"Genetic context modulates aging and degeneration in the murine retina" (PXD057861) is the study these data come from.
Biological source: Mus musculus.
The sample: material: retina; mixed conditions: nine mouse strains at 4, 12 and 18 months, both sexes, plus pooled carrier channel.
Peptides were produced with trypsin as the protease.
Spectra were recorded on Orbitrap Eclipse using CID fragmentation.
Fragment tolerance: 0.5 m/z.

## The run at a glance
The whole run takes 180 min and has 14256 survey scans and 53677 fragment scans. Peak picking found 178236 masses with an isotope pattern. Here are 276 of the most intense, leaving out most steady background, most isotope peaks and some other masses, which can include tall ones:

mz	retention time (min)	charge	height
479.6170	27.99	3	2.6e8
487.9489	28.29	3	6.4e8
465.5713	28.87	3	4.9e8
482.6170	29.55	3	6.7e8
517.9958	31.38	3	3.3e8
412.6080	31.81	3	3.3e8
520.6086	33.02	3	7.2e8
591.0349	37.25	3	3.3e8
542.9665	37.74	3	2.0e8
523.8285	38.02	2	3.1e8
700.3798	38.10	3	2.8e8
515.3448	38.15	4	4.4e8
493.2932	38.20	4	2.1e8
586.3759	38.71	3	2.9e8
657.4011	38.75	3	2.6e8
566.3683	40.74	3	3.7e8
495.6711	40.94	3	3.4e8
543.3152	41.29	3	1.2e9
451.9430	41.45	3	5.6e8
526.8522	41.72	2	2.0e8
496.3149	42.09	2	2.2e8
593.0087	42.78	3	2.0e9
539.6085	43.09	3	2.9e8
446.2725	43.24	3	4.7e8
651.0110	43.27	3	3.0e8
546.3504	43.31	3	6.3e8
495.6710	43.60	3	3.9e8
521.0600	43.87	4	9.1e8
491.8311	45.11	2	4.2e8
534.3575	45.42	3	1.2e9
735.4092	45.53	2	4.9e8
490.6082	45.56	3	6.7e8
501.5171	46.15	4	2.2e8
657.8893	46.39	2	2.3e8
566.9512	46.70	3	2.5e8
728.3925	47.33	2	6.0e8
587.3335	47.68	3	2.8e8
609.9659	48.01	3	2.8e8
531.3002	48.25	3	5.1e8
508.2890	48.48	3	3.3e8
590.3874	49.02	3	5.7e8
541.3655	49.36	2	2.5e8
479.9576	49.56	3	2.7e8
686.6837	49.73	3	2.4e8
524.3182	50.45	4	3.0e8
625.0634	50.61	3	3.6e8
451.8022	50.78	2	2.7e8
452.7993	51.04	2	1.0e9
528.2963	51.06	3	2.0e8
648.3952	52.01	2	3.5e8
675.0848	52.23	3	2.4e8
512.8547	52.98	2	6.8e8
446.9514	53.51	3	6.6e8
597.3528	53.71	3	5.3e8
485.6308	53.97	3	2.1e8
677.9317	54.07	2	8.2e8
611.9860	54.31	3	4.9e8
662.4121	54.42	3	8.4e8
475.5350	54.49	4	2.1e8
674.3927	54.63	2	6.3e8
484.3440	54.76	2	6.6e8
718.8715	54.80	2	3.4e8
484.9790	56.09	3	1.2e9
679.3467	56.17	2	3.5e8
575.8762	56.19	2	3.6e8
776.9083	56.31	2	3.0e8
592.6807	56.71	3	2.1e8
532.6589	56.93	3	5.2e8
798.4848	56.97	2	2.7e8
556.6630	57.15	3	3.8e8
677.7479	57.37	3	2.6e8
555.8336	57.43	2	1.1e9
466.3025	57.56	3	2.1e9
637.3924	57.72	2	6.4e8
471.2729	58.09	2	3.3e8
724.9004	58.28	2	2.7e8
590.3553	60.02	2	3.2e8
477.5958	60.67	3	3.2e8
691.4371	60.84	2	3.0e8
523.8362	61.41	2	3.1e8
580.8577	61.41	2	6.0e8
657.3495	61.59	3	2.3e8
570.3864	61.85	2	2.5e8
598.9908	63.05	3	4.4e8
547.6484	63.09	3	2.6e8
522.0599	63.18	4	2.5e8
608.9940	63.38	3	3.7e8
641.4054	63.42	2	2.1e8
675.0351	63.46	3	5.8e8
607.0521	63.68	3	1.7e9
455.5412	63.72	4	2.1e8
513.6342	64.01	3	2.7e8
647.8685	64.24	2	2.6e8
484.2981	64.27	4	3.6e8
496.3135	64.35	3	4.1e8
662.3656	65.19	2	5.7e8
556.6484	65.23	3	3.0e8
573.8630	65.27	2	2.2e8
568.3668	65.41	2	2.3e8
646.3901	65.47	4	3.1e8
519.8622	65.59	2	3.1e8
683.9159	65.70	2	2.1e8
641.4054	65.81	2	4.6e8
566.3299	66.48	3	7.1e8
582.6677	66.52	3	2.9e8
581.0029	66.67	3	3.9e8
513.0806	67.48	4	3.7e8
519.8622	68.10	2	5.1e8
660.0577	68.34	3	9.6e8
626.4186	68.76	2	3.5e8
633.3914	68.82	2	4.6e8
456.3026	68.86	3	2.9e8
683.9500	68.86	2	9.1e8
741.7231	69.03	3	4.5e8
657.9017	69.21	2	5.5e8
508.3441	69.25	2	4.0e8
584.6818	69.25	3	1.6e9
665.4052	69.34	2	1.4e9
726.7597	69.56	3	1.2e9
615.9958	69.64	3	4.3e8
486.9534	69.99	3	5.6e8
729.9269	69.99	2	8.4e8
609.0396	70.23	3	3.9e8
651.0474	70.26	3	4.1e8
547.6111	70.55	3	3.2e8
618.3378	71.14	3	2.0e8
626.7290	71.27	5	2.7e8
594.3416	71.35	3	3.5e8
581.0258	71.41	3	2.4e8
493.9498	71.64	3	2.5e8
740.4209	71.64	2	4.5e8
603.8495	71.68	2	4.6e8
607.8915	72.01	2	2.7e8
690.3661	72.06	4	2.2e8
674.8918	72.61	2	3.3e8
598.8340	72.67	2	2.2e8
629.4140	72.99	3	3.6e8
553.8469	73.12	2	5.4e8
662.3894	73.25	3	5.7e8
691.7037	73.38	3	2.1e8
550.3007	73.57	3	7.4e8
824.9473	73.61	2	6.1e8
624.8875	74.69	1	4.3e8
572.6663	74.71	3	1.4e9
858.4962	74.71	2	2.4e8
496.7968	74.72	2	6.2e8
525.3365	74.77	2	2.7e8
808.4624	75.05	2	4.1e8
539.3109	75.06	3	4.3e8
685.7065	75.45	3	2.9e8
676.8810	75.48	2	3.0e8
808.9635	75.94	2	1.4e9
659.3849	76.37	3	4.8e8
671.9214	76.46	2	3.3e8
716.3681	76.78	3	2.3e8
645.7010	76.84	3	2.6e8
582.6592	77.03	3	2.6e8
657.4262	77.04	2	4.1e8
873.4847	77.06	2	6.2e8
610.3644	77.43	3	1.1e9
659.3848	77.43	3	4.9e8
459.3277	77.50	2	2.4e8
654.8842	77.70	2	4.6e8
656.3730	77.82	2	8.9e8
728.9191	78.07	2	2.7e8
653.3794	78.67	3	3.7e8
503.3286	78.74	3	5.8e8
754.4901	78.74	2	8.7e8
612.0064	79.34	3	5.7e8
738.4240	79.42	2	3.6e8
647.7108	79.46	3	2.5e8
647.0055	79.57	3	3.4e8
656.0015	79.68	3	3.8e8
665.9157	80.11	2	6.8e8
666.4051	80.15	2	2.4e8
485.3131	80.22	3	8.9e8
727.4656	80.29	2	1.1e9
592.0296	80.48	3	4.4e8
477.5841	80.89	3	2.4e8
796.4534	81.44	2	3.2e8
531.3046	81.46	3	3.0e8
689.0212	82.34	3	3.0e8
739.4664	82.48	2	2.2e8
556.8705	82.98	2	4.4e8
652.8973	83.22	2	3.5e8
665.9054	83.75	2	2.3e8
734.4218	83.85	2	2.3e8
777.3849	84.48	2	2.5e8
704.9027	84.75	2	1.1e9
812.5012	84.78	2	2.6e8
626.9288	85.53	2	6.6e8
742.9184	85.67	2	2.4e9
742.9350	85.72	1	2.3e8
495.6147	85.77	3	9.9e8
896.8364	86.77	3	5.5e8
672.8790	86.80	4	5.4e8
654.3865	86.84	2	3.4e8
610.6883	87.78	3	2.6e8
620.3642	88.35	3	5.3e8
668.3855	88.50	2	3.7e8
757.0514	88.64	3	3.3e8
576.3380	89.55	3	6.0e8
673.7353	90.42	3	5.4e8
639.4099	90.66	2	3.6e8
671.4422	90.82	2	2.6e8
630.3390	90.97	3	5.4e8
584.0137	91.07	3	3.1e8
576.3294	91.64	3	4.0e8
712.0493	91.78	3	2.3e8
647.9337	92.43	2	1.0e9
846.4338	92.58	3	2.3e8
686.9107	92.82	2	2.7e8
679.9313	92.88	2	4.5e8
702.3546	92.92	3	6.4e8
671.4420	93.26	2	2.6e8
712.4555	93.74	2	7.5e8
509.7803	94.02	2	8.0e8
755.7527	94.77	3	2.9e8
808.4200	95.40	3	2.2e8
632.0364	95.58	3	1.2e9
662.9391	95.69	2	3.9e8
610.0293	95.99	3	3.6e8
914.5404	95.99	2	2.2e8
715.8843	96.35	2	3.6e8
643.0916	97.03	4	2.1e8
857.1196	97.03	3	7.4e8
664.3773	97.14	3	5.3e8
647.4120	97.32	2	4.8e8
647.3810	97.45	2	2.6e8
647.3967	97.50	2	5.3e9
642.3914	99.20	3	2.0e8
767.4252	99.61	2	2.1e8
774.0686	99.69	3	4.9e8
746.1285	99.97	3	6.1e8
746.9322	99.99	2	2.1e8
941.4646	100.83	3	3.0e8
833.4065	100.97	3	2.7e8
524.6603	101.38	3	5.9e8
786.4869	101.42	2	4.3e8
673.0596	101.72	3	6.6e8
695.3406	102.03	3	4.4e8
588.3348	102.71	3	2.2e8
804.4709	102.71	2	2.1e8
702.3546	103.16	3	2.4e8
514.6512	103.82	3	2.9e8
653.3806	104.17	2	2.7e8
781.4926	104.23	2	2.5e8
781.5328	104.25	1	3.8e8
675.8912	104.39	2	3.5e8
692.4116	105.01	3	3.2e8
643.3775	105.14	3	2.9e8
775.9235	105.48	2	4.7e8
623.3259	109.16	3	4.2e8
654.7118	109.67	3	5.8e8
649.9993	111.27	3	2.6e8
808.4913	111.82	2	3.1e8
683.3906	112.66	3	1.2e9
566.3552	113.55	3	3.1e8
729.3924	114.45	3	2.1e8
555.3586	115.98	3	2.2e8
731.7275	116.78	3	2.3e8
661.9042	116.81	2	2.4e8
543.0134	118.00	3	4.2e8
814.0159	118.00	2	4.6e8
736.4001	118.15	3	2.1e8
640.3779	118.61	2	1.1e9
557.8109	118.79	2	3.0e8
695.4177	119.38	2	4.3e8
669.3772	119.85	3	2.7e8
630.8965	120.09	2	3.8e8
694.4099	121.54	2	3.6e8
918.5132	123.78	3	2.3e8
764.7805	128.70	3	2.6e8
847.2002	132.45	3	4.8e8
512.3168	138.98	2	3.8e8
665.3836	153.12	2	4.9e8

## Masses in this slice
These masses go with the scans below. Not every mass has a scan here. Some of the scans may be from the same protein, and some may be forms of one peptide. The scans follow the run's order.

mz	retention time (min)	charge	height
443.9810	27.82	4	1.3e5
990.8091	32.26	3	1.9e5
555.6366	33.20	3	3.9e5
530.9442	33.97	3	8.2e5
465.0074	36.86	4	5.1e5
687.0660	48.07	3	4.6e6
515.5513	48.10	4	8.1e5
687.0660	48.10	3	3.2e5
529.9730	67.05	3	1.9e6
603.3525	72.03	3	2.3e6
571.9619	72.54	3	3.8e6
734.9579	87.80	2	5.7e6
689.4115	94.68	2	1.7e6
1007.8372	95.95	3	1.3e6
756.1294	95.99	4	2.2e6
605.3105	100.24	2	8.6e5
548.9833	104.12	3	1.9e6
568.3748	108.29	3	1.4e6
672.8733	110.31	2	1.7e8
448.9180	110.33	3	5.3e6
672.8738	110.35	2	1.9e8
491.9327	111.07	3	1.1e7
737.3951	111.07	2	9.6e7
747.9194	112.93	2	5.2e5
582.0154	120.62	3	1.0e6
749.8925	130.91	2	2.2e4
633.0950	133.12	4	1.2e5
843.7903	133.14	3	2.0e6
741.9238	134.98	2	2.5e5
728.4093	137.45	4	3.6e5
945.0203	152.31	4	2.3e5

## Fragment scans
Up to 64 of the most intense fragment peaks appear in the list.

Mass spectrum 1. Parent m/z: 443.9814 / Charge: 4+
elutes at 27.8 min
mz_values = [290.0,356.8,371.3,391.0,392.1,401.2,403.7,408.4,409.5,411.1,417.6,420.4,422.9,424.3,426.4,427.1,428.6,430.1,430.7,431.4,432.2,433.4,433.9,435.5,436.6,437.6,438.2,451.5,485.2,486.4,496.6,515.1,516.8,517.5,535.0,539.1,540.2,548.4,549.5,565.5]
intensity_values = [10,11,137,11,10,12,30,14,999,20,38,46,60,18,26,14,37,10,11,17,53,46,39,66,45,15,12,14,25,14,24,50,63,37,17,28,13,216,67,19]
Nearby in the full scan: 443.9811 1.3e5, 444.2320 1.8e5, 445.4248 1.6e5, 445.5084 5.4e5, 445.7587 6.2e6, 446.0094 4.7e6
Fragment assignments: y6^2 371.3 | y10^3 409.5 | b2 +[+304.2071]-QD 548.4 | b2 13C 549.5
Likeliest peptide: [+304.2071]-QDPHLHPENPER (0.98)

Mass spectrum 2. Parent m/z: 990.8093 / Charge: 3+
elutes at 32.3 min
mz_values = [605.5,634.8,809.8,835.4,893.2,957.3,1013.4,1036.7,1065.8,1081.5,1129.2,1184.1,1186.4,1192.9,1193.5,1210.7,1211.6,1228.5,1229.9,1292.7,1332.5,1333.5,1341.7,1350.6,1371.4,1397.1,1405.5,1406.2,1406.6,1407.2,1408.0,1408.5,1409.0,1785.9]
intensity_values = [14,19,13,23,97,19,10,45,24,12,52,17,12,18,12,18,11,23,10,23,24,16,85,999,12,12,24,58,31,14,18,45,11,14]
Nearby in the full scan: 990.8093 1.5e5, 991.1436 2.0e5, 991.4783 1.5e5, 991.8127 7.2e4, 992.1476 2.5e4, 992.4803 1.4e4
Fragment assignments: b11^2 835.4 | b12^2 +D 893.2 | b15^2 +EGT 1036.7 | b18^2 +GGA 1129.2 | b20^2 +QA 1228.5 | b21^2 +Q 1292.7 | b22^2 +D 1350.6
Likeliest peptide: [+304.2071]-ASGK[+304.2071]EEGGC[+57.0215]GQDEGTGGAQAQDPR (0.99)

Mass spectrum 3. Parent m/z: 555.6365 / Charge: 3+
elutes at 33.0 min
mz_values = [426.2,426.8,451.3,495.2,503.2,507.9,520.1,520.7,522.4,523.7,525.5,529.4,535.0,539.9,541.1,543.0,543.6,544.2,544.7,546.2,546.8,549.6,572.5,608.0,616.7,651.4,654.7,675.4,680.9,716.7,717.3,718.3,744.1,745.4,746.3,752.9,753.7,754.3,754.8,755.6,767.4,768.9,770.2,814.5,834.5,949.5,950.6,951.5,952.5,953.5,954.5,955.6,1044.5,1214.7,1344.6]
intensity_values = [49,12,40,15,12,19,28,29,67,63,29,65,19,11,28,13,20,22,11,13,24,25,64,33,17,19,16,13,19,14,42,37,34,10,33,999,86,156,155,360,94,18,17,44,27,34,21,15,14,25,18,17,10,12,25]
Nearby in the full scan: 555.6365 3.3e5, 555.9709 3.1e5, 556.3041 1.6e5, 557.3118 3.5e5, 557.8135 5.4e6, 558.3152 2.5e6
Fragment assignments: y1 +K[+304.2071] 451.3 | y2 +A 522.4 | y4 +YE 814.5 | b4^2 426.2 | b6^2 +YE 572.5 | b7^2 +A 608.0 | b4-NH3 834.5
Likeliest peptide: [+304.2071]-C[+57.0215]RTEYEAK[+304.2071] (0.90)

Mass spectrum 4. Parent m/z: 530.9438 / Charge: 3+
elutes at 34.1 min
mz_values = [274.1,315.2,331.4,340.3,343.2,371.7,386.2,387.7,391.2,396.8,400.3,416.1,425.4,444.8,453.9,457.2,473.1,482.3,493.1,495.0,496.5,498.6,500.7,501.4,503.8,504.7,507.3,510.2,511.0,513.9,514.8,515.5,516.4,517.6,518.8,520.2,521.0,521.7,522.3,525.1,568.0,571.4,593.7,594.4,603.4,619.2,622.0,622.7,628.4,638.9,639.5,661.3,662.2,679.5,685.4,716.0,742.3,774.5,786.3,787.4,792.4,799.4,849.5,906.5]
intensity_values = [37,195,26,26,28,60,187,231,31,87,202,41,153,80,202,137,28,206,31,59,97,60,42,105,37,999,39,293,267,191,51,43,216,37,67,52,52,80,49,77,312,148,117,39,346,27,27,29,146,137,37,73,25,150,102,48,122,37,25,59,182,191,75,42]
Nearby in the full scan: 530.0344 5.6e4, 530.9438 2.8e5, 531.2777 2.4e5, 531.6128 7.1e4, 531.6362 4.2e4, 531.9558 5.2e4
Fragment assignments: y3 +GT[-18.0106]R 315.2 | y4 +A 386.2 | y5 +A 457.2 | y7 +GG 571.4 | y8 +G 628.4 | y9 +G 685.4 | y9^2 343.2 | y10 +G 742.3 | y10^2 371.7 | y11 +G 799.4 | y11^2 400.3 | y13^2 +TL 507.3 | b4 679.5 | b5 +L 792.4 | b6 +G 849.5 | b6^2 425.4 | b7 +G 906.5 | b8^2 +G 482.3 | b11^2 +GGG 568.0 | b12^2 +A 603.4 | b13^2 +A 638.9 | b4-H2O 661.3 | b5-H2O 774.5 | b4-H2O 13C 662.2
Likeliest peptide: [+304.2071]-GSETLGGGGGGAAGT[-18.0106]R (0.85)

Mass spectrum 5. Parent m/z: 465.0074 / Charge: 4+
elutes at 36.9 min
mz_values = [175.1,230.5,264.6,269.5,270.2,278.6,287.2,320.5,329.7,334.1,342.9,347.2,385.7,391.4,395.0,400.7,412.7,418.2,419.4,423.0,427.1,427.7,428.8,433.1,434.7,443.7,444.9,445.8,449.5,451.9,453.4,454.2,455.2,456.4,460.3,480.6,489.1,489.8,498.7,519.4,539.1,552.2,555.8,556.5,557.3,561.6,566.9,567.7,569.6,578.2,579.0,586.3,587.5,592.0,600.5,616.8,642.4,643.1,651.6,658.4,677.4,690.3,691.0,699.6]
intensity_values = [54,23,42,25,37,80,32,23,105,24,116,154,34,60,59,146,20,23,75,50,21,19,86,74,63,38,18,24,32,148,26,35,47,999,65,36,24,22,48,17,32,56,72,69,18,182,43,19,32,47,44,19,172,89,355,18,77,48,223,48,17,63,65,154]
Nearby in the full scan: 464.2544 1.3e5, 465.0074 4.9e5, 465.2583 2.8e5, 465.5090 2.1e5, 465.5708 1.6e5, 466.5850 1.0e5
Fragment assignments: y3 +GDR 347.2 | y4 +L 460.3 | y6 +PT 658.4 | y6^2 329.7 | y10^2 587.5 | y11^2 +Q 651.6 | b1 +[+304.2071]-N 419.4 | b2 +H 556.5 | b2^2 278.6 | b3^2 +Q 342.9 | b7^2 600.5 | b7^3 400.7 | b9^2 +PT 699.6 | a1 391.4 | b2 13C 557.3
Likeliest peptide: [+304.2071]-NHQYRPVPTLGDR (0.99)

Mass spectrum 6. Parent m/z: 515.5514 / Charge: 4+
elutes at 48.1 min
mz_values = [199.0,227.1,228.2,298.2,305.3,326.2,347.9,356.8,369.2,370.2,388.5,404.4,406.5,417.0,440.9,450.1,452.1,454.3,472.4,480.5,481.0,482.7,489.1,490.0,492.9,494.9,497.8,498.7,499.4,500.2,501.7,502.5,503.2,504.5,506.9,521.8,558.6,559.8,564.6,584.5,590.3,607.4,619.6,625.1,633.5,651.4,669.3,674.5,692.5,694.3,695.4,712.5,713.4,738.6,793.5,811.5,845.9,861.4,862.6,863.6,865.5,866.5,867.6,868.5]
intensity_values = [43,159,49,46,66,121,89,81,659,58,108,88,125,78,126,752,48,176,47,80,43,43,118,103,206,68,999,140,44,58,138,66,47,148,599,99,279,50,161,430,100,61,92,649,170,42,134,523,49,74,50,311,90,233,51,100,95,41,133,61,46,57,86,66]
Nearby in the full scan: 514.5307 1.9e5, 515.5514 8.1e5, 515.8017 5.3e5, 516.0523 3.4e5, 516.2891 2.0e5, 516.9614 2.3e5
Fragment assignments: y3 +PPR 369.2 | y5 +SQ 584.5 | y6 +Q 712.5 | y6^2 356.8 | y7 +V 811.5 | y7^2 406.5 | b1 +[+304.2071]-V 404.4 | b3 +DA 590.3 | b6^2 +K[+304.2071]PE 625.1 | b7^2 +V 674.5 | b8^2 +Q 738.6 | b10^2 +SQ 845.9 | y6-H2O^2 347.9 | y3 13C 370.2 | y6 13C 713.4
Likeliest peptide: [+304.2071]-VDAK[+304.2071]PEVQSQPPR (0.99)

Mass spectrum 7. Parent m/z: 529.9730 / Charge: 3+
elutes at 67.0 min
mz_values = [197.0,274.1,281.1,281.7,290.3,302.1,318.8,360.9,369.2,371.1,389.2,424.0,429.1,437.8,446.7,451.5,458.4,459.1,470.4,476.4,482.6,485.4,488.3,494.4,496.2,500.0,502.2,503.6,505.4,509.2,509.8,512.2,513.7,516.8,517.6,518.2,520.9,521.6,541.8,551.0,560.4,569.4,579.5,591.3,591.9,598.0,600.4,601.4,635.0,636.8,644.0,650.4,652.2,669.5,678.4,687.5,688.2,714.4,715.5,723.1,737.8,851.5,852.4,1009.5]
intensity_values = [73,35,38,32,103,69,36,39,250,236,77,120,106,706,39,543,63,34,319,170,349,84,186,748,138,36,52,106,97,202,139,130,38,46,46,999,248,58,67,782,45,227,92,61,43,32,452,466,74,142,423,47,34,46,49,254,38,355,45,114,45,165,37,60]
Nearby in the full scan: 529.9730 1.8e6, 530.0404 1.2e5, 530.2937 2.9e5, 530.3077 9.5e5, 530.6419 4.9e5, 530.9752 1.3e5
Fragment assignments: y1 +K[+304.2071] 451.5 | y2 +Q 579.5 | y2^2 290.3 | y3^2 +G 318.8 | y4^2 +T 369.2 | y5^2 +H 437.8 | y6^2 +L 494.4 | y7^2 +L 551.0 | y8^2 +V 600.4 | y9^2 +S 644.0 | y10^2 +S 687.5 | y11^2 +A 723.1 | y11^3 482.6 | b3 +[+42.0106]-TAS 302.1 | b4 +S 389.2 | b5 +V 488.3 | b6 +L 601.4 | b7 +L 714.4 | b8 +H 851.5 | b10 +TG 1009.5 | b10^2 505.4 | b11^2 +Q 569.4 | y6-H2O^2 485.4 | b4-H2O 371.1 | b10-H2O^2 496.2 | b7 13C 715.5 | b8 13C 852.4
Likeliest peptide: [+42.0106]-TASSVLLHTGQK[+304.2071] (0.99)

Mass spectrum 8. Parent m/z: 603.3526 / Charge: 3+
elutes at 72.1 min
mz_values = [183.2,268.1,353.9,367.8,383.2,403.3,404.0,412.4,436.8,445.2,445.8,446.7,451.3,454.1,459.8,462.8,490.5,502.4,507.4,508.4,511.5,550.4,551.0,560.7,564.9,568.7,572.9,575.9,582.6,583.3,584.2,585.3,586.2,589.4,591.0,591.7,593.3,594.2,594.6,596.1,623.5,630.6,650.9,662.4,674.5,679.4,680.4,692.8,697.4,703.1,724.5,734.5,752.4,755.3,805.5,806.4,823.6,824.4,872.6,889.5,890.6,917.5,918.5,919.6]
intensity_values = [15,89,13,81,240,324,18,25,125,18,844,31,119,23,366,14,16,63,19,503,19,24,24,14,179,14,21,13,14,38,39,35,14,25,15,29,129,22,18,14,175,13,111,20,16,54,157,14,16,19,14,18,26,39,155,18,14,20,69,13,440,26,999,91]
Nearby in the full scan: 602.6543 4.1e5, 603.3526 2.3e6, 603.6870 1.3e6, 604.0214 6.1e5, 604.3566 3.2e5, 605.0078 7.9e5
Fragment assignments: y1 +K[+304.2071] 451.3 | y2 +G 508.4 | y3 +N[+0.9840] 623.5 | y4 +G 680.4 | y6 +PL 890.6 | y6^2 445.8 | y7^2 +L 502.4 | b4^2 367.8 | b5 +A 805.5 | b5^2 403.3 | b6 +L 918.5 | b6^2 459.8 | b8^2 +PL 564.9 | b10^2 +GN[+0.9840] 650.9 | b11^2 +G 679.4 | y4-H2O 662.4 | b5 13C 806.4 | b6 13C 919.6
Likeliest peptide: [+304.2071]-TAEQALPLGN[+0.9840]GK[+304.2071] (0.99)

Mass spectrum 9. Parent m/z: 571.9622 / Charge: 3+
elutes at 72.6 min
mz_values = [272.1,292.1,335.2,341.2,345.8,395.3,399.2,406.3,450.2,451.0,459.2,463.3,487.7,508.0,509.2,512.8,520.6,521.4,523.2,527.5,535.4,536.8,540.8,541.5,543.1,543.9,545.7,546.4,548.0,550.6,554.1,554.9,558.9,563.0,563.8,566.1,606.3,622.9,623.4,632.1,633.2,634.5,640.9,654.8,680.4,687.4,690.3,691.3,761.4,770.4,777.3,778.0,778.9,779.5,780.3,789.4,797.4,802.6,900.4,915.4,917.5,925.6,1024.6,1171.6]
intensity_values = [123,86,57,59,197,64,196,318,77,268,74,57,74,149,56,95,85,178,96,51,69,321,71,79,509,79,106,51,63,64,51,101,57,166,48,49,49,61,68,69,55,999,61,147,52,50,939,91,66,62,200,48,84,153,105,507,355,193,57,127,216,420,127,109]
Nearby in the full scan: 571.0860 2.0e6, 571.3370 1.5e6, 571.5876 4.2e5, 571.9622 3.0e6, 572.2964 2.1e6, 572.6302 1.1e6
Fragment assignments: y2 +C[+57.0215]R 335.2 | y3 +A 406.3 | y4 +H 543.1 | y4^2 272.1 | y5 +F 690.3 | y5^2 345.8 | y6 +V 789.4 | y6^2 395.3 | y7 +Q 917.5 | y8^2 +Y 540.8 | b2 +[+304.2071]-SE 521.4 | b3 +L 634.5 | b4 +Y 797.4 | b5 +Q 925.6 | b5^2 463.3 | b6 +V 1024.6 | b6^2 512.8 | b7 +F 1171.6 | b8^2 +H 654.8 | b10^2 +AC[+57.0215] 770.4 | b4-H2O 779.5 | b10-H2O^2 761.4 | a3 606.3 | y5 13C 691.3
Likeliest peptide: [+304.2071]-SELYQVFHAC[+57.0215]R (0.99)

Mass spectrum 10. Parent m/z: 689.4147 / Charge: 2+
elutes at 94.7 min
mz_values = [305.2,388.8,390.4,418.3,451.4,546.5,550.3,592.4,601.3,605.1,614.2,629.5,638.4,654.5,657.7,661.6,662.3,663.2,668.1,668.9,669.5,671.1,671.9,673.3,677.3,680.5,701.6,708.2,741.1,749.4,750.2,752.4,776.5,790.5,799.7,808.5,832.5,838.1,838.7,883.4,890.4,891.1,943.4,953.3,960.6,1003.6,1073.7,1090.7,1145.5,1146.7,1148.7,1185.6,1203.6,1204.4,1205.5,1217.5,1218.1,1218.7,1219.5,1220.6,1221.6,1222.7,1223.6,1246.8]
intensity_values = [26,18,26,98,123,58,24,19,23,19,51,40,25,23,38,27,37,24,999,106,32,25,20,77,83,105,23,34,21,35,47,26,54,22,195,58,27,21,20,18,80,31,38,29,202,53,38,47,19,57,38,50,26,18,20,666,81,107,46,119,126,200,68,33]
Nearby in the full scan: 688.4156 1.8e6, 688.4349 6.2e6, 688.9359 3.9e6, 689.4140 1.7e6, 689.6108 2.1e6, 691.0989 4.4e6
Fragment assignments: y6 701.6 | y7 +M 832.5 | y8 +Q 960.6 | b1 +[+304.2071]-L 418.3 | b2 +Q 546.5 | b3 +M 677.3 | b4 +V 776.5 | b6 +NI 1003.6 | b7 +S 1090.7 | b8 +L 1203.6 | b7-NH3 1073.7 | b8-H2O 1185.6 | a1 390.4 | parent-H2O^2 680.5 | b8 13C 1204.4
Likeliest peptide: [+304.2071]-LQMVNISLR (0.99)

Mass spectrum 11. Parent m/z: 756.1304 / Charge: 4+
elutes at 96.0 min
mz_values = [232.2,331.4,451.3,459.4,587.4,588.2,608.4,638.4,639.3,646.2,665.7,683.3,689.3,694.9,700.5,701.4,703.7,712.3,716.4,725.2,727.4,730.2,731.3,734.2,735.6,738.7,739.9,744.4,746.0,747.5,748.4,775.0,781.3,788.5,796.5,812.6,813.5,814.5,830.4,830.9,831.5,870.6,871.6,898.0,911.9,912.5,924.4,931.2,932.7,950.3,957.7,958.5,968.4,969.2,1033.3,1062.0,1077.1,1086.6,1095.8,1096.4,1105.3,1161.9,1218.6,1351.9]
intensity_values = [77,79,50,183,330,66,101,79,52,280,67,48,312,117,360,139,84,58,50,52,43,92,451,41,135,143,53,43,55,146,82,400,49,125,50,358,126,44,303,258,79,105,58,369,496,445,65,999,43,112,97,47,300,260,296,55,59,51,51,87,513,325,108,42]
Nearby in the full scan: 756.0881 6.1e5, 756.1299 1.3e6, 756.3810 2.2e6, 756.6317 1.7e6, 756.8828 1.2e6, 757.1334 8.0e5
Fragment assignments: y2 +GR 232.2 | y3 +V 331.4 | y4 +Q 459.4 | y5 +Q 587.4 | y6 +I 700.5 | y8 +GI 870.6 | y10 +ES 1086.6 | y13^2 +VYI 731.3 | b12^2 830.4 | b13^2 +Y 911.9 | b14^2 +I 968.4 | b15^2 +E 1033.3 | b17^2 +SG 1105.3 | b18^2 +I 1161.9 | y9 or y17^2 957.7 | y5 13C 588.2 | y6 13C 701.4 | y8 13C 871.6
Likeliest peptide: [+304.2071]-VVNDDC[+57.0215]THEADVYIESGIIQQVGR (0.99)

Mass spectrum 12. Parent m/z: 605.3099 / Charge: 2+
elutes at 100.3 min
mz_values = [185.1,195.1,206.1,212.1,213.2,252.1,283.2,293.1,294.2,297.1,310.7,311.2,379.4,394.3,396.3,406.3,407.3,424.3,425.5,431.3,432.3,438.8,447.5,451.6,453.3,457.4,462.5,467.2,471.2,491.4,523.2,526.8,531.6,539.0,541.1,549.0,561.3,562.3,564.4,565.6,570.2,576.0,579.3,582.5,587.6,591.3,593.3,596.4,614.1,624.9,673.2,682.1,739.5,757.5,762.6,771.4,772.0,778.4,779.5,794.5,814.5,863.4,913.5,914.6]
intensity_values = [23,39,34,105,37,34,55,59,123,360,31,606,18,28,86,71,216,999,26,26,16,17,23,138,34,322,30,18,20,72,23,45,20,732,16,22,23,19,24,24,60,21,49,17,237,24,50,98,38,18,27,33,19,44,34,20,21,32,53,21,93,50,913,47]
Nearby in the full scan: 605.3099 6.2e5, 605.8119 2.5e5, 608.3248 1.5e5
Fragment assignments: y2 +YD 297.1 | y3 +V 396.3 | y4 +G 453.3 | b4 757.5 | b5 +G 814.5 | b6 +V 913.5 | parent-H2O^2 596.4 | b6 13C 914.6
Likeliest peptide: [+304.2071]-AAYFGVYD (0.95)

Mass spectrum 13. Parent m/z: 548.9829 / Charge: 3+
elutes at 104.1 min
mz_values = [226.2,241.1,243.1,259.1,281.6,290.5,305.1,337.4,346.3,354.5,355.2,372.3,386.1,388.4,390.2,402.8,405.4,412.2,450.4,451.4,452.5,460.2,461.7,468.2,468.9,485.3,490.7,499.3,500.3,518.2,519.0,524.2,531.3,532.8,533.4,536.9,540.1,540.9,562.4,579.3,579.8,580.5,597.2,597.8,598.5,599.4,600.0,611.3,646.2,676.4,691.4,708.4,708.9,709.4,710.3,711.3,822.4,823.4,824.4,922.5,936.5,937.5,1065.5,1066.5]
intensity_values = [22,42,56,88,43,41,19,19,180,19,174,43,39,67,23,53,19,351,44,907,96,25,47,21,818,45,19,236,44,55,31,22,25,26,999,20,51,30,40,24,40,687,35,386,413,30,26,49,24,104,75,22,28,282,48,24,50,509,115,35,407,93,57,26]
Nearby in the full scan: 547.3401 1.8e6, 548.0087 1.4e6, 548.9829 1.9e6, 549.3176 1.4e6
Fragment assignments: y1 +K[+304.2071] 451.4 | y2 +E 580.5 | y3 +E 709.4 | y3^2 355.2 | y4 +L 822.4 | y5^2 +F 485.3 | b3 +[+304.2071]-IEE 676.4 | b4 +F 823.4 | b5 +L 936.5 | b5^2 468.9 | b6 +E 1065.5 | b6^2 533.4 | b7^2 +E 597.8 | y2-H2O 562.4 | y3-H2O 691.4 | b4^2 or y4^2 412.2 | y1 13C 452.5 | y3 13C 710.3 | b4 13C 824.4 | b5 13C 937.5 | b6 13C 1066.5
Likeliest peptide: [+304.2071]-IEEFLEEK[+304.2071] (0.98)

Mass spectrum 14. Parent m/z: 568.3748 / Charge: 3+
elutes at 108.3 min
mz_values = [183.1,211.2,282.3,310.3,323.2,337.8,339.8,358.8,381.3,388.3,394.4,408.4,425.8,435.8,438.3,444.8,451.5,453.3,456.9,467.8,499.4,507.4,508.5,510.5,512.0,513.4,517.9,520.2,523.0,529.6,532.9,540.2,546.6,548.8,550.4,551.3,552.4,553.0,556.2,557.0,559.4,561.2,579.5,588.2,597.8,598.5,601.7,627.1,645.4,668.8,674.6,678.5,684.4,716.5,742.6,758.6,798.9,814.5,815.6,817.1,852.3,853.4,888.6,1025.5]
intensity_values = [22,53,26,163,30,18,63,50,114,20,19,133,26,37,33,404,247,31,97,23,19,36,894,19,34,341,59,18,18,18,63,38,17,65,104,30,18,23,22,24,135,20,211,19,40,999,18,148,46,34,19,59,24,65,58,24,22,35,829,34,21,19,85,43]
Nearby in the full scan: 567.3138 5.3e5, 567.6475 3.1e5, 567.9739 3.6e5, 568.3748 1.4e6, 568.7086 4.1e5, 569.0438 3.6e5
Fragment assignments: y1 +K[+304.2071] 451.5 | y2 +G 508.5 | y3 +A 579.5 | y4 +V 678.5 | y4^2 339.8 | y6 +PI 888.6 | y6^2 444.8 | b3 +[+304.2071]-NLL 645.4 | b4 +A 716.5 | b5 +V 815.6 | b5^2 408.4 | b6^2 +P 456.9 | b7^2 +I 513.4 | b9^2 +VA 598.5 | b10^2 +G 627.1
Likeliest peptide: [+304.2071]-NLLAVPIVAGK[+304.2071] (0.99)

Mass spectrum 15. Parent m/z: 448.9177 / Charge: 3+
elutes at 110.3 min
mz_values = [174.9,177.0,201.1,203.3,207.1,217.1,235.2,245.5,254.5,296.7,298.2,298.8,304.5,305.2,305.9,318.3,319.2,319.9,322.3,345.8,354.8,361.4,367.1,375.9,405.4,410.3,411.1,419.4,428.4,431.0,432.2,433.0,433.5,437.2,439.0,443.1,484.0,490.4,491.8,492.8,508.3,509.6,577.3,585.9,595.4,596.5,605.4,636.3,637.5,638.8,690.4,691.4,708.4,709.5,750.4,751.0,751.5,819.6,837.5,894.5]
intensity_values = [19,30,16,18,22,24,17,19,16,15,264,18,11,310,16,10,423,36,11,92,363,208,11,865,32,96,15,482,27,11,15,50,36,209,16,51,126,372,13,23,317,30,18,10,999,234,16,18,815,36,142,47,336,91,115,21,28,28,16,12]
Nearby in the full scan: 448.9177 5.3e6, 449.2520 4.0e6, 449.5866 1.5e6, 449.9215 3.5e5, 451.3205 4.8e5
Fragment assignments: y2 +WR 361.4 | y3 +F 508.3 | y4 +S 595.4 | y4^2 298.2 | y5 +L 708.4 | y5^2 354.8 | y6^2 +F 428.4 | b2 +[+304.2071]-QG 490.4 | b3 +F 637.5 | b3^2 319.2 | b4 +L 750.4 | b4^2 375.9 | b5^2 +S 419.4 | b6^2 +F 492.8 | y5-H2O 690.4 | y5-H2O^2 345.8 | b5-H2O 819.6 | b5-H2O^2 410.3 | b6-H2O^2 484.0 | a1 405.4 | parent-H2O^3 443.1 | y4 13C 596.5 | y5-H2O 13C 691.4 | y5 13C 709.5
Likeliest peptide: [+304.2071]-QGFLSFWR (0.99)

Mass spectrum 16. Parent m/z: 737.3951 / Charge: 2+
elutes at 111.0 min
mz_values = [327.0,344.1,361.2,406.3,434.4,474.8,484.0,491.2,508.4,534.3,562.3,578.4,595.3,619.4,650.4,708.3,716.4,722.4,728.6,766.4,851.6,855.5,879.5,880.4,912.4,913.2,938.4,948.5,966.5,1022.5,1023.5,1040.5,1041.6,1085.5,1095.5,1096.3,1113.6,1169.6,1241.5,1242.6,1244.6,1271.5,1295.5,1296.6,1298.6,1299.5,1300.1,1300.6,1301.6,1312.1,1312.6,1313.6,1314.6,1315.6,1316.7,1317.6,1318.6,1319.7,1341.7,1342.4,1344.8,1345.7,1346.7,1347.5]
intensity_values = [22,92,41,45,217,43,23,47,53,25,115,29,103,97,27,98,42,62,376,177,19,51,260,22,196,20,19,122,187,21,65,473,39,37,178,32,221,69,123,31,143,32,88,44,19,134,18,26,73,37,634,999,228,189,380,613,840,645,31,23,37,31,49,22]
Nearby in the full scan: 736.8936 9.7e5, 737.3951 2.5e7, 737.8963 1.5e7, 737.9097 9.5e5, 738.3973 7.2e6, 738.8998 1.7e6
Compared with scan 15, the neutral mass is about 129.04 Da heavier. Shared peaks include that scan's y2, y3, y4 and y5. Moved by the same mass: that scan's b2 to 619.4 (b3 here), b3 to 766.4 (b4 here), b4 to 879.5 (b5 here).
Fragment assignments: y2 +WR 361.2 | y3 +F 508.4 | y4 +S 595.3 | y5 +L 708.3 | y6 +F 855.5 | y7 +G 912.4 | y8 +Q 1040.5 | b1 +[+304.2071]-E 434.4 | b2 +Q 562.3 | b3 +G 619.4 | b4 +F 766.4 | b5 +L 879.5 | b6 +S 966.5 | b7 +F 1113.6 | b8 +W 1299.5 | y2-NH3 344.1 | y3-NH3 491.2 | y4-NH3 578.4 | y8-H2O 1022.5 | y8-NH3 1023.5 | b6-H2O 948.5 | b7-H2O 1095.5 | a1 406.3 | a2 534.3 | parent-H2O^2 728.6 | b5 13C 880.4 | y8 13C 1041.6 | b7-H2O 13C 1096.3
Likeliest peptide: [+304.2071]-EQGFLSFWR (0.99)

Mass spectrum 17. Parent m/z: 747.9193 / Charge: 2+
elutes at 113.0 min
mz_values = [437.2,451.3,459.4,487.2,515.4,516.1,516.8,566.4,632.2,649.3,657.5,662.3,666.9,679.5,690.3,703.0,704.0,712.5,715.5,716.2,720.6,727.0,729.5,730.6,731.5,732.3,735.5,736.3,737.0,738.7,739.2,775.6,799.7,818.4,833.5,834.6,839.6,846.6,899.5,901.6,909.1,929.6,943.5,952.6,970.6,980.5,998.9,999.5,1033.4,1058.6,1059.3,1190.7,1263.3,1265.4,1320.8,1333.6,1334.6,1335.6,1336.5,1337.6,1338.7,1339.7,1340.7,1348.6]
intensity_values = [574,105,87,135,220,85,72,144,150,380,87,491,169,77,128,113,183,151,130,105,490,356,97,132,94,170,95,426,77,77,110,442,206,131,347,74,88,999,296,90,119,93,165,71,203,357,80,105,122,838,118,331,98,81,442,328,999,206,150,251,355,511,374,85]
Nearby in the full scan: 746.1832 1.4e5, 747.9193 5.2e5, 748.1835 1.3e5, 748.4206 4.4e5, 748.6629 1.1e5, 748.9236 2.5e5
Fragment assignments: y3 +FDR 437.2 | y5 +PD 649.3 | y6 +A 720.6 | y7 +L 833.5 | y8 +F 980.5 | b2 +[+304.2071]-PL 515.4 | b3 +F 662.3 | b4 +L 775.6 | b5 +A 846.6 | b6 +P 943.5 | b7 +D 1058.6 | b9 +FD 1320.8 | a2 487.2 | parent-H2O^2 739.2 | y7 13C 834.6
Likeliest peptide: [+304.2071]-PLFLAPDFDR (0.99)

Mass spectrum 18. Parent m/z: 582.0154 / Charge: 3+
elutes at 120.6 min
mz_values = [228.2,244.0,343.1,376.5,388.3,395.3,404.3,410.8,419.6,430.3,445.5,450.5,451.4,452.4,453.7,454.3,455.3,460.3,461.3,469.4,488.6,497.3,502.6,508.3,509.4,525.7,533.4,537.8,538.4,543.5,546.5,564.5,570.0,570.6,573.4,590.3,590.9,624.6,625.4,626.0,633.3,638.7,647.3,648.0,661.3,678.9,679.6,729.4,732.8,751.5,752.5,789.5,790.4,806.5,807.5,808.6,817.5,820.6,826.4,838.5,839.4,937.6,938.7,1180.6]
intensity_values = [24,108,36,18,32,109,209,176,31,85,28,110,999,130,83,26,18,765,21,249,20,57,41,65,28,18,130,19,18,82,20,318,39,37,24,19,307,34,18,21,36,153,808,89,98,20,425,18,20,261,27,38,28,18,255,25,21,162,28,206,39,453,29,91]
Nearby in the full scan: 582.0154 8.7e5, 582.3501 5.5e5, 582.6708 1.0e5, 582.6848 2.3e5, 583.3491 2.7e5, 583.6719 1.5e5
Fragment assignments: y1 +K[+304.2071] 451.4 | y2 +L 564.5 | y3 +D 679.6 | y4 +Q 807.5 | y4^2 404.3 | y5^2 +V 453.7 | y6^2 +S 497.3 | b3 +[+304.2071]-FWL 751.5 | b4 +S 838.5 | b5 +V 937.6 | b5^2 469.4 | b6^2 +Q 533.4 | b7 +D 1180.6 | b7^2 590.9 | y3-H2O 661.3 | y4-H2O^2 395.3 | b4-H2O 820.6 | b4-H2O^2 410.8 | b5-H2O^2 460.3 | b8^2 or y8^2 647.3 | b3 13C 752.5 | y4 13C 808.6 | b4 13C 839.4 | b5 13C 938.7
Likeliest peptide: [+304.2071]-FWLSVQDLK[+304.2071] (0.99)

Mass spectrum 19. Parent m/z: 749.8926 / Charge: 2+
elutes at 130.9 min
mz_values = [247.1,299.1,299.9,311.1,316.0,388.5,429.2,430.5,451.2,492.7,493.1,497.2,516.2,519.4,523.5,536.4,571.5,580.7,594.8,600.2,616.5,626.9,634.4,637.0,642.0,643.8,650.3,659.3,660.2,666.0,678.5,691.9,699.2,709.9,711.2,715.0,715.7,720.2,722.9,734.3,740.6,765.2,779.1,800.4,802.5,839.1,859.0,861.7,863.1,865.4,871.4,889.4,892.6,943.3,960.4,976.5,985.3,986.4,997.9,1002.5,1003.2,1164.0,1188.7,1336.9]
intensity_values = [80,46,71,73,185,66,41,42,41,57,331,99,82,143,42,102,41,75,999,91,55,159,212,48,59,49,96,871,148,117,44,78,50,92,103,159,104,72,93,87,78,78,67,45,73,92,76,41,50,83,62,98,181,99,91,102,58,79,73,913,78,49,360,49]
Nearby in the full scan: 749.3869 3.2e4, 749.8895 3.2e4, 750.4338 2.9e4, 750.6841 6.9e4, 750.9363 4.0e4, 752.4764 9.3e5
Fragment assignments: y2 +EY 311.1 | y3 +W 497.2 | y7 865.4 | b2 +[+304.2071]-TI 519.4 | b3 +D 634.4 | b5 +PA 802.5 | b6 +S 889.4 | b7 +L 1002.5 | b8 +W 1188.7 | b3-H2O 616.5 | b6-H2O 871.4
Likeliest peptide: [+304.2071]-TIDPASLWEY (0.99)

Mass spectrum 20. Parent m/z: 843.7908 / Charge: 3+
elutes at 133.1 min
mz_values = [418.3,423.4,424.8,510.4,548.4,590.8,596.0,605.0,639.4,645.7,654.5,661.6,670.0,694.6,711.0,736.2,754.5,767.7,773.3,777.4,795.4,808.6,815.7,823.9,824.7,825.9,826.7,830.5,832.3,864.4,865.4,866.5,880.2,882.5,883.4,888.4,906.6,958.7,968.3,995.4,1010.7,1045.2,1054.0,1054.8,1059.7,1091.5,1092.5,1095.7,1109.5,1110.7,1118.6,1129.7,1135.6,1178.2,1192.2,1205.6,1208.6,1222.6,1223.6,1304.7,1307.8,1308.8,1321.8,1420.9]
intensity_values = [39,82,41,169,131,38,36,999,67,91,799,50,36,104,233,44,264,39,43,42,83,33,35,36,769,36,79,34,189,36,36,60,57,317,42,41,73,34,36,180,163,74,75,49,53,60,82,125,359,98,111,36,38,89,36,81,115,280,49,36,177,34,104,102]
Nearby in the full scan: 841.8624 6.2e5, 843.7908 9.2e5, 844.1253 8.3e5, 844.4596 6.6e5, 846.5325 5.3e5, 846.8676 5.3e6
Fragment assignments: y3 +FTR 423.4 | y4 +S 510.4 | y5 +E 639.4 | y6 +D 754.5 | y7 +Q 882.5 | y8 +L 995.4 | y9 +N 1109.5 | y10 +L 1222.6 | y11 +V 1321.8 | y11^2 661.6 | y14^2 +DNL 832.3 | b1 +[+304.2071]-I 418.3 | b3 +YL 694.6 | b4 +T 795.4 | b5 +A 866.5 | b7 +DN 1095.7 | b7^2 548.4 | b8 +L 1208.6 | b8^2 605.0 | b9 +V 1307.8 | b9^2 654.5 | b10 +L 1420.9 | b10^2 711.0 | b12^2 +NL 824.7 | b15^2 +QDE 1010.7 | b18^2 +SFT 1178.2 | y7-H2O 864.4 | y7-NH3 865.4 | y9-NH3 1092.5 | y10-NH3 1205.6 | b9-H2O^2 645.7 | b12-H2O^2 815.7 | b16-H2O^2 1045.2 | b17-H2O^2 1118.6 | y7 13C 883.4 | y9 13C 1110.7 | y10 13C 1223.6 | b9 13C 1308.8
Likeliest peptide: [+304.2071]-IYLTADNLVLNLQDESFTR (0.99)

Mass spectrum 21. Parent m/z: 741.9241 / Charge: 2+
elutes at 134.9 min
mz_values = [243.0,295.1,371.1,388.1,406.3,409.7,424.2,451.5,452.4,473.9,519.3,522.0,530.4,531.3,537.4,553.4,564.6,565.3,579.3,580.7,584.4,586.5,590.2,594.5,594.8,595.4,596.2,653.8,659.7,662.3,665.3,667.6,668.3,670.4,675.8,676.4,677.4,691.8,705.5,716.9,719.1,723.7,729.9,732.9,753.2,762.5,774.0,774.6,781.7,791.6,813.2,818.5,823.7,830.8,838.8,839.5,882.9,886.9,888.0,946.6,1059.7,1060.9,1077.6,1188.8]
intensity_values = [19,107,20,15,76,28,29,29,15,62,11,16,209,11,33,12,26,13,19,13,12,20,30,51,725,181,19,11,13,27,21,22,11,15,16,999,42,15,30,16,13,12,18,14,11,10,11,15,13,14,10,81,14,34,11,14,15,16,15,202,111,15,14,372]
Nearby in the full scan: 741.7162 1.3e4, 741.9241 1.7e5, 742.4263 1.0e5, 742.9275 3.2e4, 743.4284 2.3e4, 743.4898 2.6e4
Fragment assignments: y2 +YL 295.1 | y3 +E 424.2 | y4 +L 537.4 | y5 +Q 665.3 | b1 +[+304.2071]-T 406.3 | b4 +LAD 705.5 | b5 +L 818.5 | b6 +Q 946.6 | b7 +L 1059.7 | b8 +E 1188.8 | b7 13C 1060.9
Likeliest peptide: [+304.2071]-TLADLQLEYL (0.99)

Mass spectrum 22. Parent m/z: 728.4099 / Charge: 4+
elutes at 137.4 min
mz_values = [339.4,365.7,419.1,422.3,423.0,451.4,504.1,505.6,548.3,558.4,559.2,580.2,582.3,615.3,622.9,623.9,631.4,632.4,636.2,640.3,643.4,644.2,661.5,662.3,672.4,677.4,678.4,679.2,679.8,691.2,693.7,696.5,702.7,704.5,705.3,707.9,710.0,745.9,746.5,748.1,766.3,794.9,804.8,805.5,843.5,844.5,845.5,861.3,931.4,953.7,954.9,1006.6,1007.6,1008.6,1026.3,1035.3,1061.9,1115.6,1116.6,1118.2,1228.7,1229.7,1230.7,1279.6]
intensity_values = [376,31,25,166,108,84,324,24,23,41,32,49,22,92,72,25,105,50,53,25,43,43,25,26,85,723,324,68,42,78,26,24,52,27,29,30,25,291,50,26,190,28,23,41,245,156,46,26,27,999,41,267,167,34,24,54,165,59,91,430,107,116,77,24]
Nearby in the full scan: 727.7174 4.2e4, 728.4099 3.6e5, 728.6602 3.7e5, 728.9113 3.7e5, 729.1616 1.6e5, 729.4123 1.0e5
Fragment assignments: y1 +K[+304.2071] 451.4 | y3 +PE 677.4 | y3^2 339.4 | b3 +[+304.2071]-NPD 631.4 | b5 +VL 843.5 | b6 +Y 1006.6 | b11^2 766.3 | b5^2 or y5-H2O^2 422.3 | b3 13C 632.4 | y3 13C 678.4 | b6 13C 1007.6
Likeliest peptide: [+304.2071]-NPDVLYPSLNIGSFDLAIPEK[+304.2071] (0.99)

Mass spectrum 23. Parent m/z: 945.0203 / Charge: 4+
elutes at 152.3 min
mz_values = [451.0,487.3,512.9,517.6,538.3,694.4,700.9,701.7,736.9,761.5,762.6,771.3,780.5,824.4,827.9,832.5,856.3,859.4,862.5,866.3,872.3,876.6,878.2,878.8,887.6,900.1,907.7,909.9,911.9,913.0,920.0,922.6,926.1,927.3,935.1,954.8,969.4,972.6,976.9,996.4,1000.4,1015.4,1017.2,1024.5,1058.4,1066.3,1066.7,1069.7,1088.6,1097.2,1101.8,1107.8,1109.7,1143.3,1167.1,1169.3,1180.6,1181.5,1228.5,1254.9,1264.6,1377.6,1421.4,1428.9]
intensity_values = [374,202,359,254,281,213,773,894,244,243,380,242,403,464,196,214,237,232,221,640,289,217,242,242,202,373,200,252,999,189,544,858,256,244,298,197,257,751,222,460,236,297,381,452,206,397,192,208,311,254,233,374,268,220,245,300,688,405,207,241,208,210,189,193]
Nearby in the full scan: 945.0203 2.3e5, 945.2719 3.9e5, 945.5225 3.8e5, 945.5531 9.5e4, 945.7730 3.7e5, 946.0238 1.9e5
Fragment assignments: y1 +K[+304.2071] 451.0 | y6 996.4 | y10^2 700.9 | y18^2 1066.3 | y24^2 1377.6 | b5 824.4 | b7 +IS 1024.5 | b18^2 1066.7 | b22-H2O^2 1228.5
Likeliest peptide: [+304.2071]-DGFSLISPPAPFLVDAVTSSAPPLPEDSTLK[+304.2071] (0.60)

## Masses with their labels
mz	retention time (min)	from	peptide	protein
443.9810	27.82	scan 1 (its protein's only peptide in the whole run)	[+304.2071]-QDPHLHPENPER	Mrpl28 (rests on one peptide)
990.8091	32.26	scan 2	[+304.2071]-ASGK[+304.2071]EEGGC[+57.0215]GQDEGTGGAQAQDPR	Clic6
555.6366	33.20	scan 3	[+304.2071]-C[+57.0215]RTEYEAK[+304.2071]	Paip1
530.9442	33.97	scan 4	[+304.2071]-GSETLGGGGGGAAGT[-18.0106]R	Slc6a11
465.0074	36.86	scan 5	[+304.2071]-NHQYRPVPTLGDR	Gpm6b
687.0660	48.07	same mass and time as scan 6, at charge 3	[+304.2071]-VDAK[+304.2071]PEVQSQPPR	G3bp2
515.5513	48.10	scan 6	[+304.2071]-VDAK[+304.2071]PEVQSQPPR	G3bp2
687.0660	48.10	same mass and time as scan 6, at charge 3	[+304.2071]-VDAK[+304.2071]PEVQSQPPR	G3bp2
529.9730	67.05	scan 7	[+42.0106]-TASSVLLHTGQK[+304.2071]	Akr1a1
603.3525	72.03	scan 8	[+304.2071]-TAEQALPLGN[+0.9840]GK[+304.2071]	Slc6a11
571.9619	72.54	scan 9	[+304.2071]-SELYQVFHAC[+57.0215]R	Dpysl5
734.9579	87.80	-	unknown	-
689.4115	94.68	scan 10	[+304.2071]-LQMVNISLR	Phb2
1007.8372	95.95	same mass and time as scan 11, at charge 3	[+304.2071]-VVNDDC[+57.0215]THEADVYIESGIIQQVGR	Dpysl5
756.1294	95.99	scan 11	[+304.2071]-VVNDDC[+57.0215]THEADVYIESGIIQQVGR	Dpysl5
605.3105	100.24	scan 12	[+304.2071]-AAYFGVYD	Slc25a4
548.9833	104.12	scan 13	[+304.2071]-IEEFLEEK[+304.2071]	Clic6
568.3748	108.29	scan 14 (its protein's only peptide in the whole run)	[+304.2071]-NLLAVPIVAGK[+304.2071]	Pde6c (rests on one peptide)
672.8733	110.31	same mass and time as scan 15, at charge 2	[+304.2071]-QGFLSFWR	Slc25a4
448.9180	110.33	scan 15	[+304.2071]-QGFLSFWR	Slc25a4
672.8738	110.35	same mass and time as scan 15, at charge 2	[+304.2071]-QGFLSFWR	Slc25a4
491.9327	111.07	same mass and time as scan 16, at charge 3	[+304.2071]-EQGFLSFWR	Slc25a4
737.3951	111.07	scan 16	[+304.2071]-EQGFLSFWR	Slc25a4
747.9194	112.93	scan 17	[+304.2071]-PLFLAPDFDR	Hacd3
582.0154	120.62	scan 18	[+304.2071]-FWLSVQDLK[+304.2071]	Rgs6
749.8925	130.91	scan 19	[+304.2071]-TIDPASLWEY	Fscn1
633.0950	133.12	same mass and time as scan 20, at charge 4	[+304.2071]-IYLTADNLVLNLQDESFTR	Phb2
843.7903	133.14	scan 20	[+304.2071]-IYLTADNLVLNLQDESFTR	Phb2
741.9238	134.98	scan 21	[+304.2071]-TLADLQLEYL	Akr1a1
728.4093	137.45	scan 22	[+304.2071]-NPDVLYPSLNIGSFDLAIPEK[+304.2071]	Alg2
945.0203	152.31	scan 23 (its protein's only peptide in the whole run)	[+304.2071]-DGFSLISPPAPFLVDAVTSSAPPLPEDSTLK[+304.2071] (uncertain)	Epb41l5, if the peptide is right (rests on one peptide)

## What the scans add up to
- Scans 2 and 13: 2 peptides of Chloride intracellular channel protein 6 (Clic6, Q8BHB9). These scans cover residues 58-81 and 435-442 of its 596 residues.
- Scans 4 and 8: 2 peptides of Sodium- and chloride-dependent GABA transporter 3 (Slc6a11, P31650). These scans cover residues 2-13 and 20-35 of its 627 residues.
- Scans 7 and 21: 2 peptides of Aldo-keto reductase family 1 member A1 (Akr1a1, Q9JII6). These scans cover residues 2-13 and 98-107 of its 325 residues.
- Scans 9 and 11: 2 peptides of Dihydropyrimidinase-related protein 5 (Dpysl5, Q9EQF6). These scans cover residues 17-40 and 172-182 of its 564 residues.
- Scans 10 and 20: 2 peptides of Prohibitin-2 (Phb2, O35129). These scans cover residues 99-107 and 271-289 of its 299 residues.
- Scans 12, 15 and 16: 3 peptides of ADP/ATP translocase 1 (Slc25a4, P48962). These scans cover residues 64-72 and 189-196 of its 298 residues.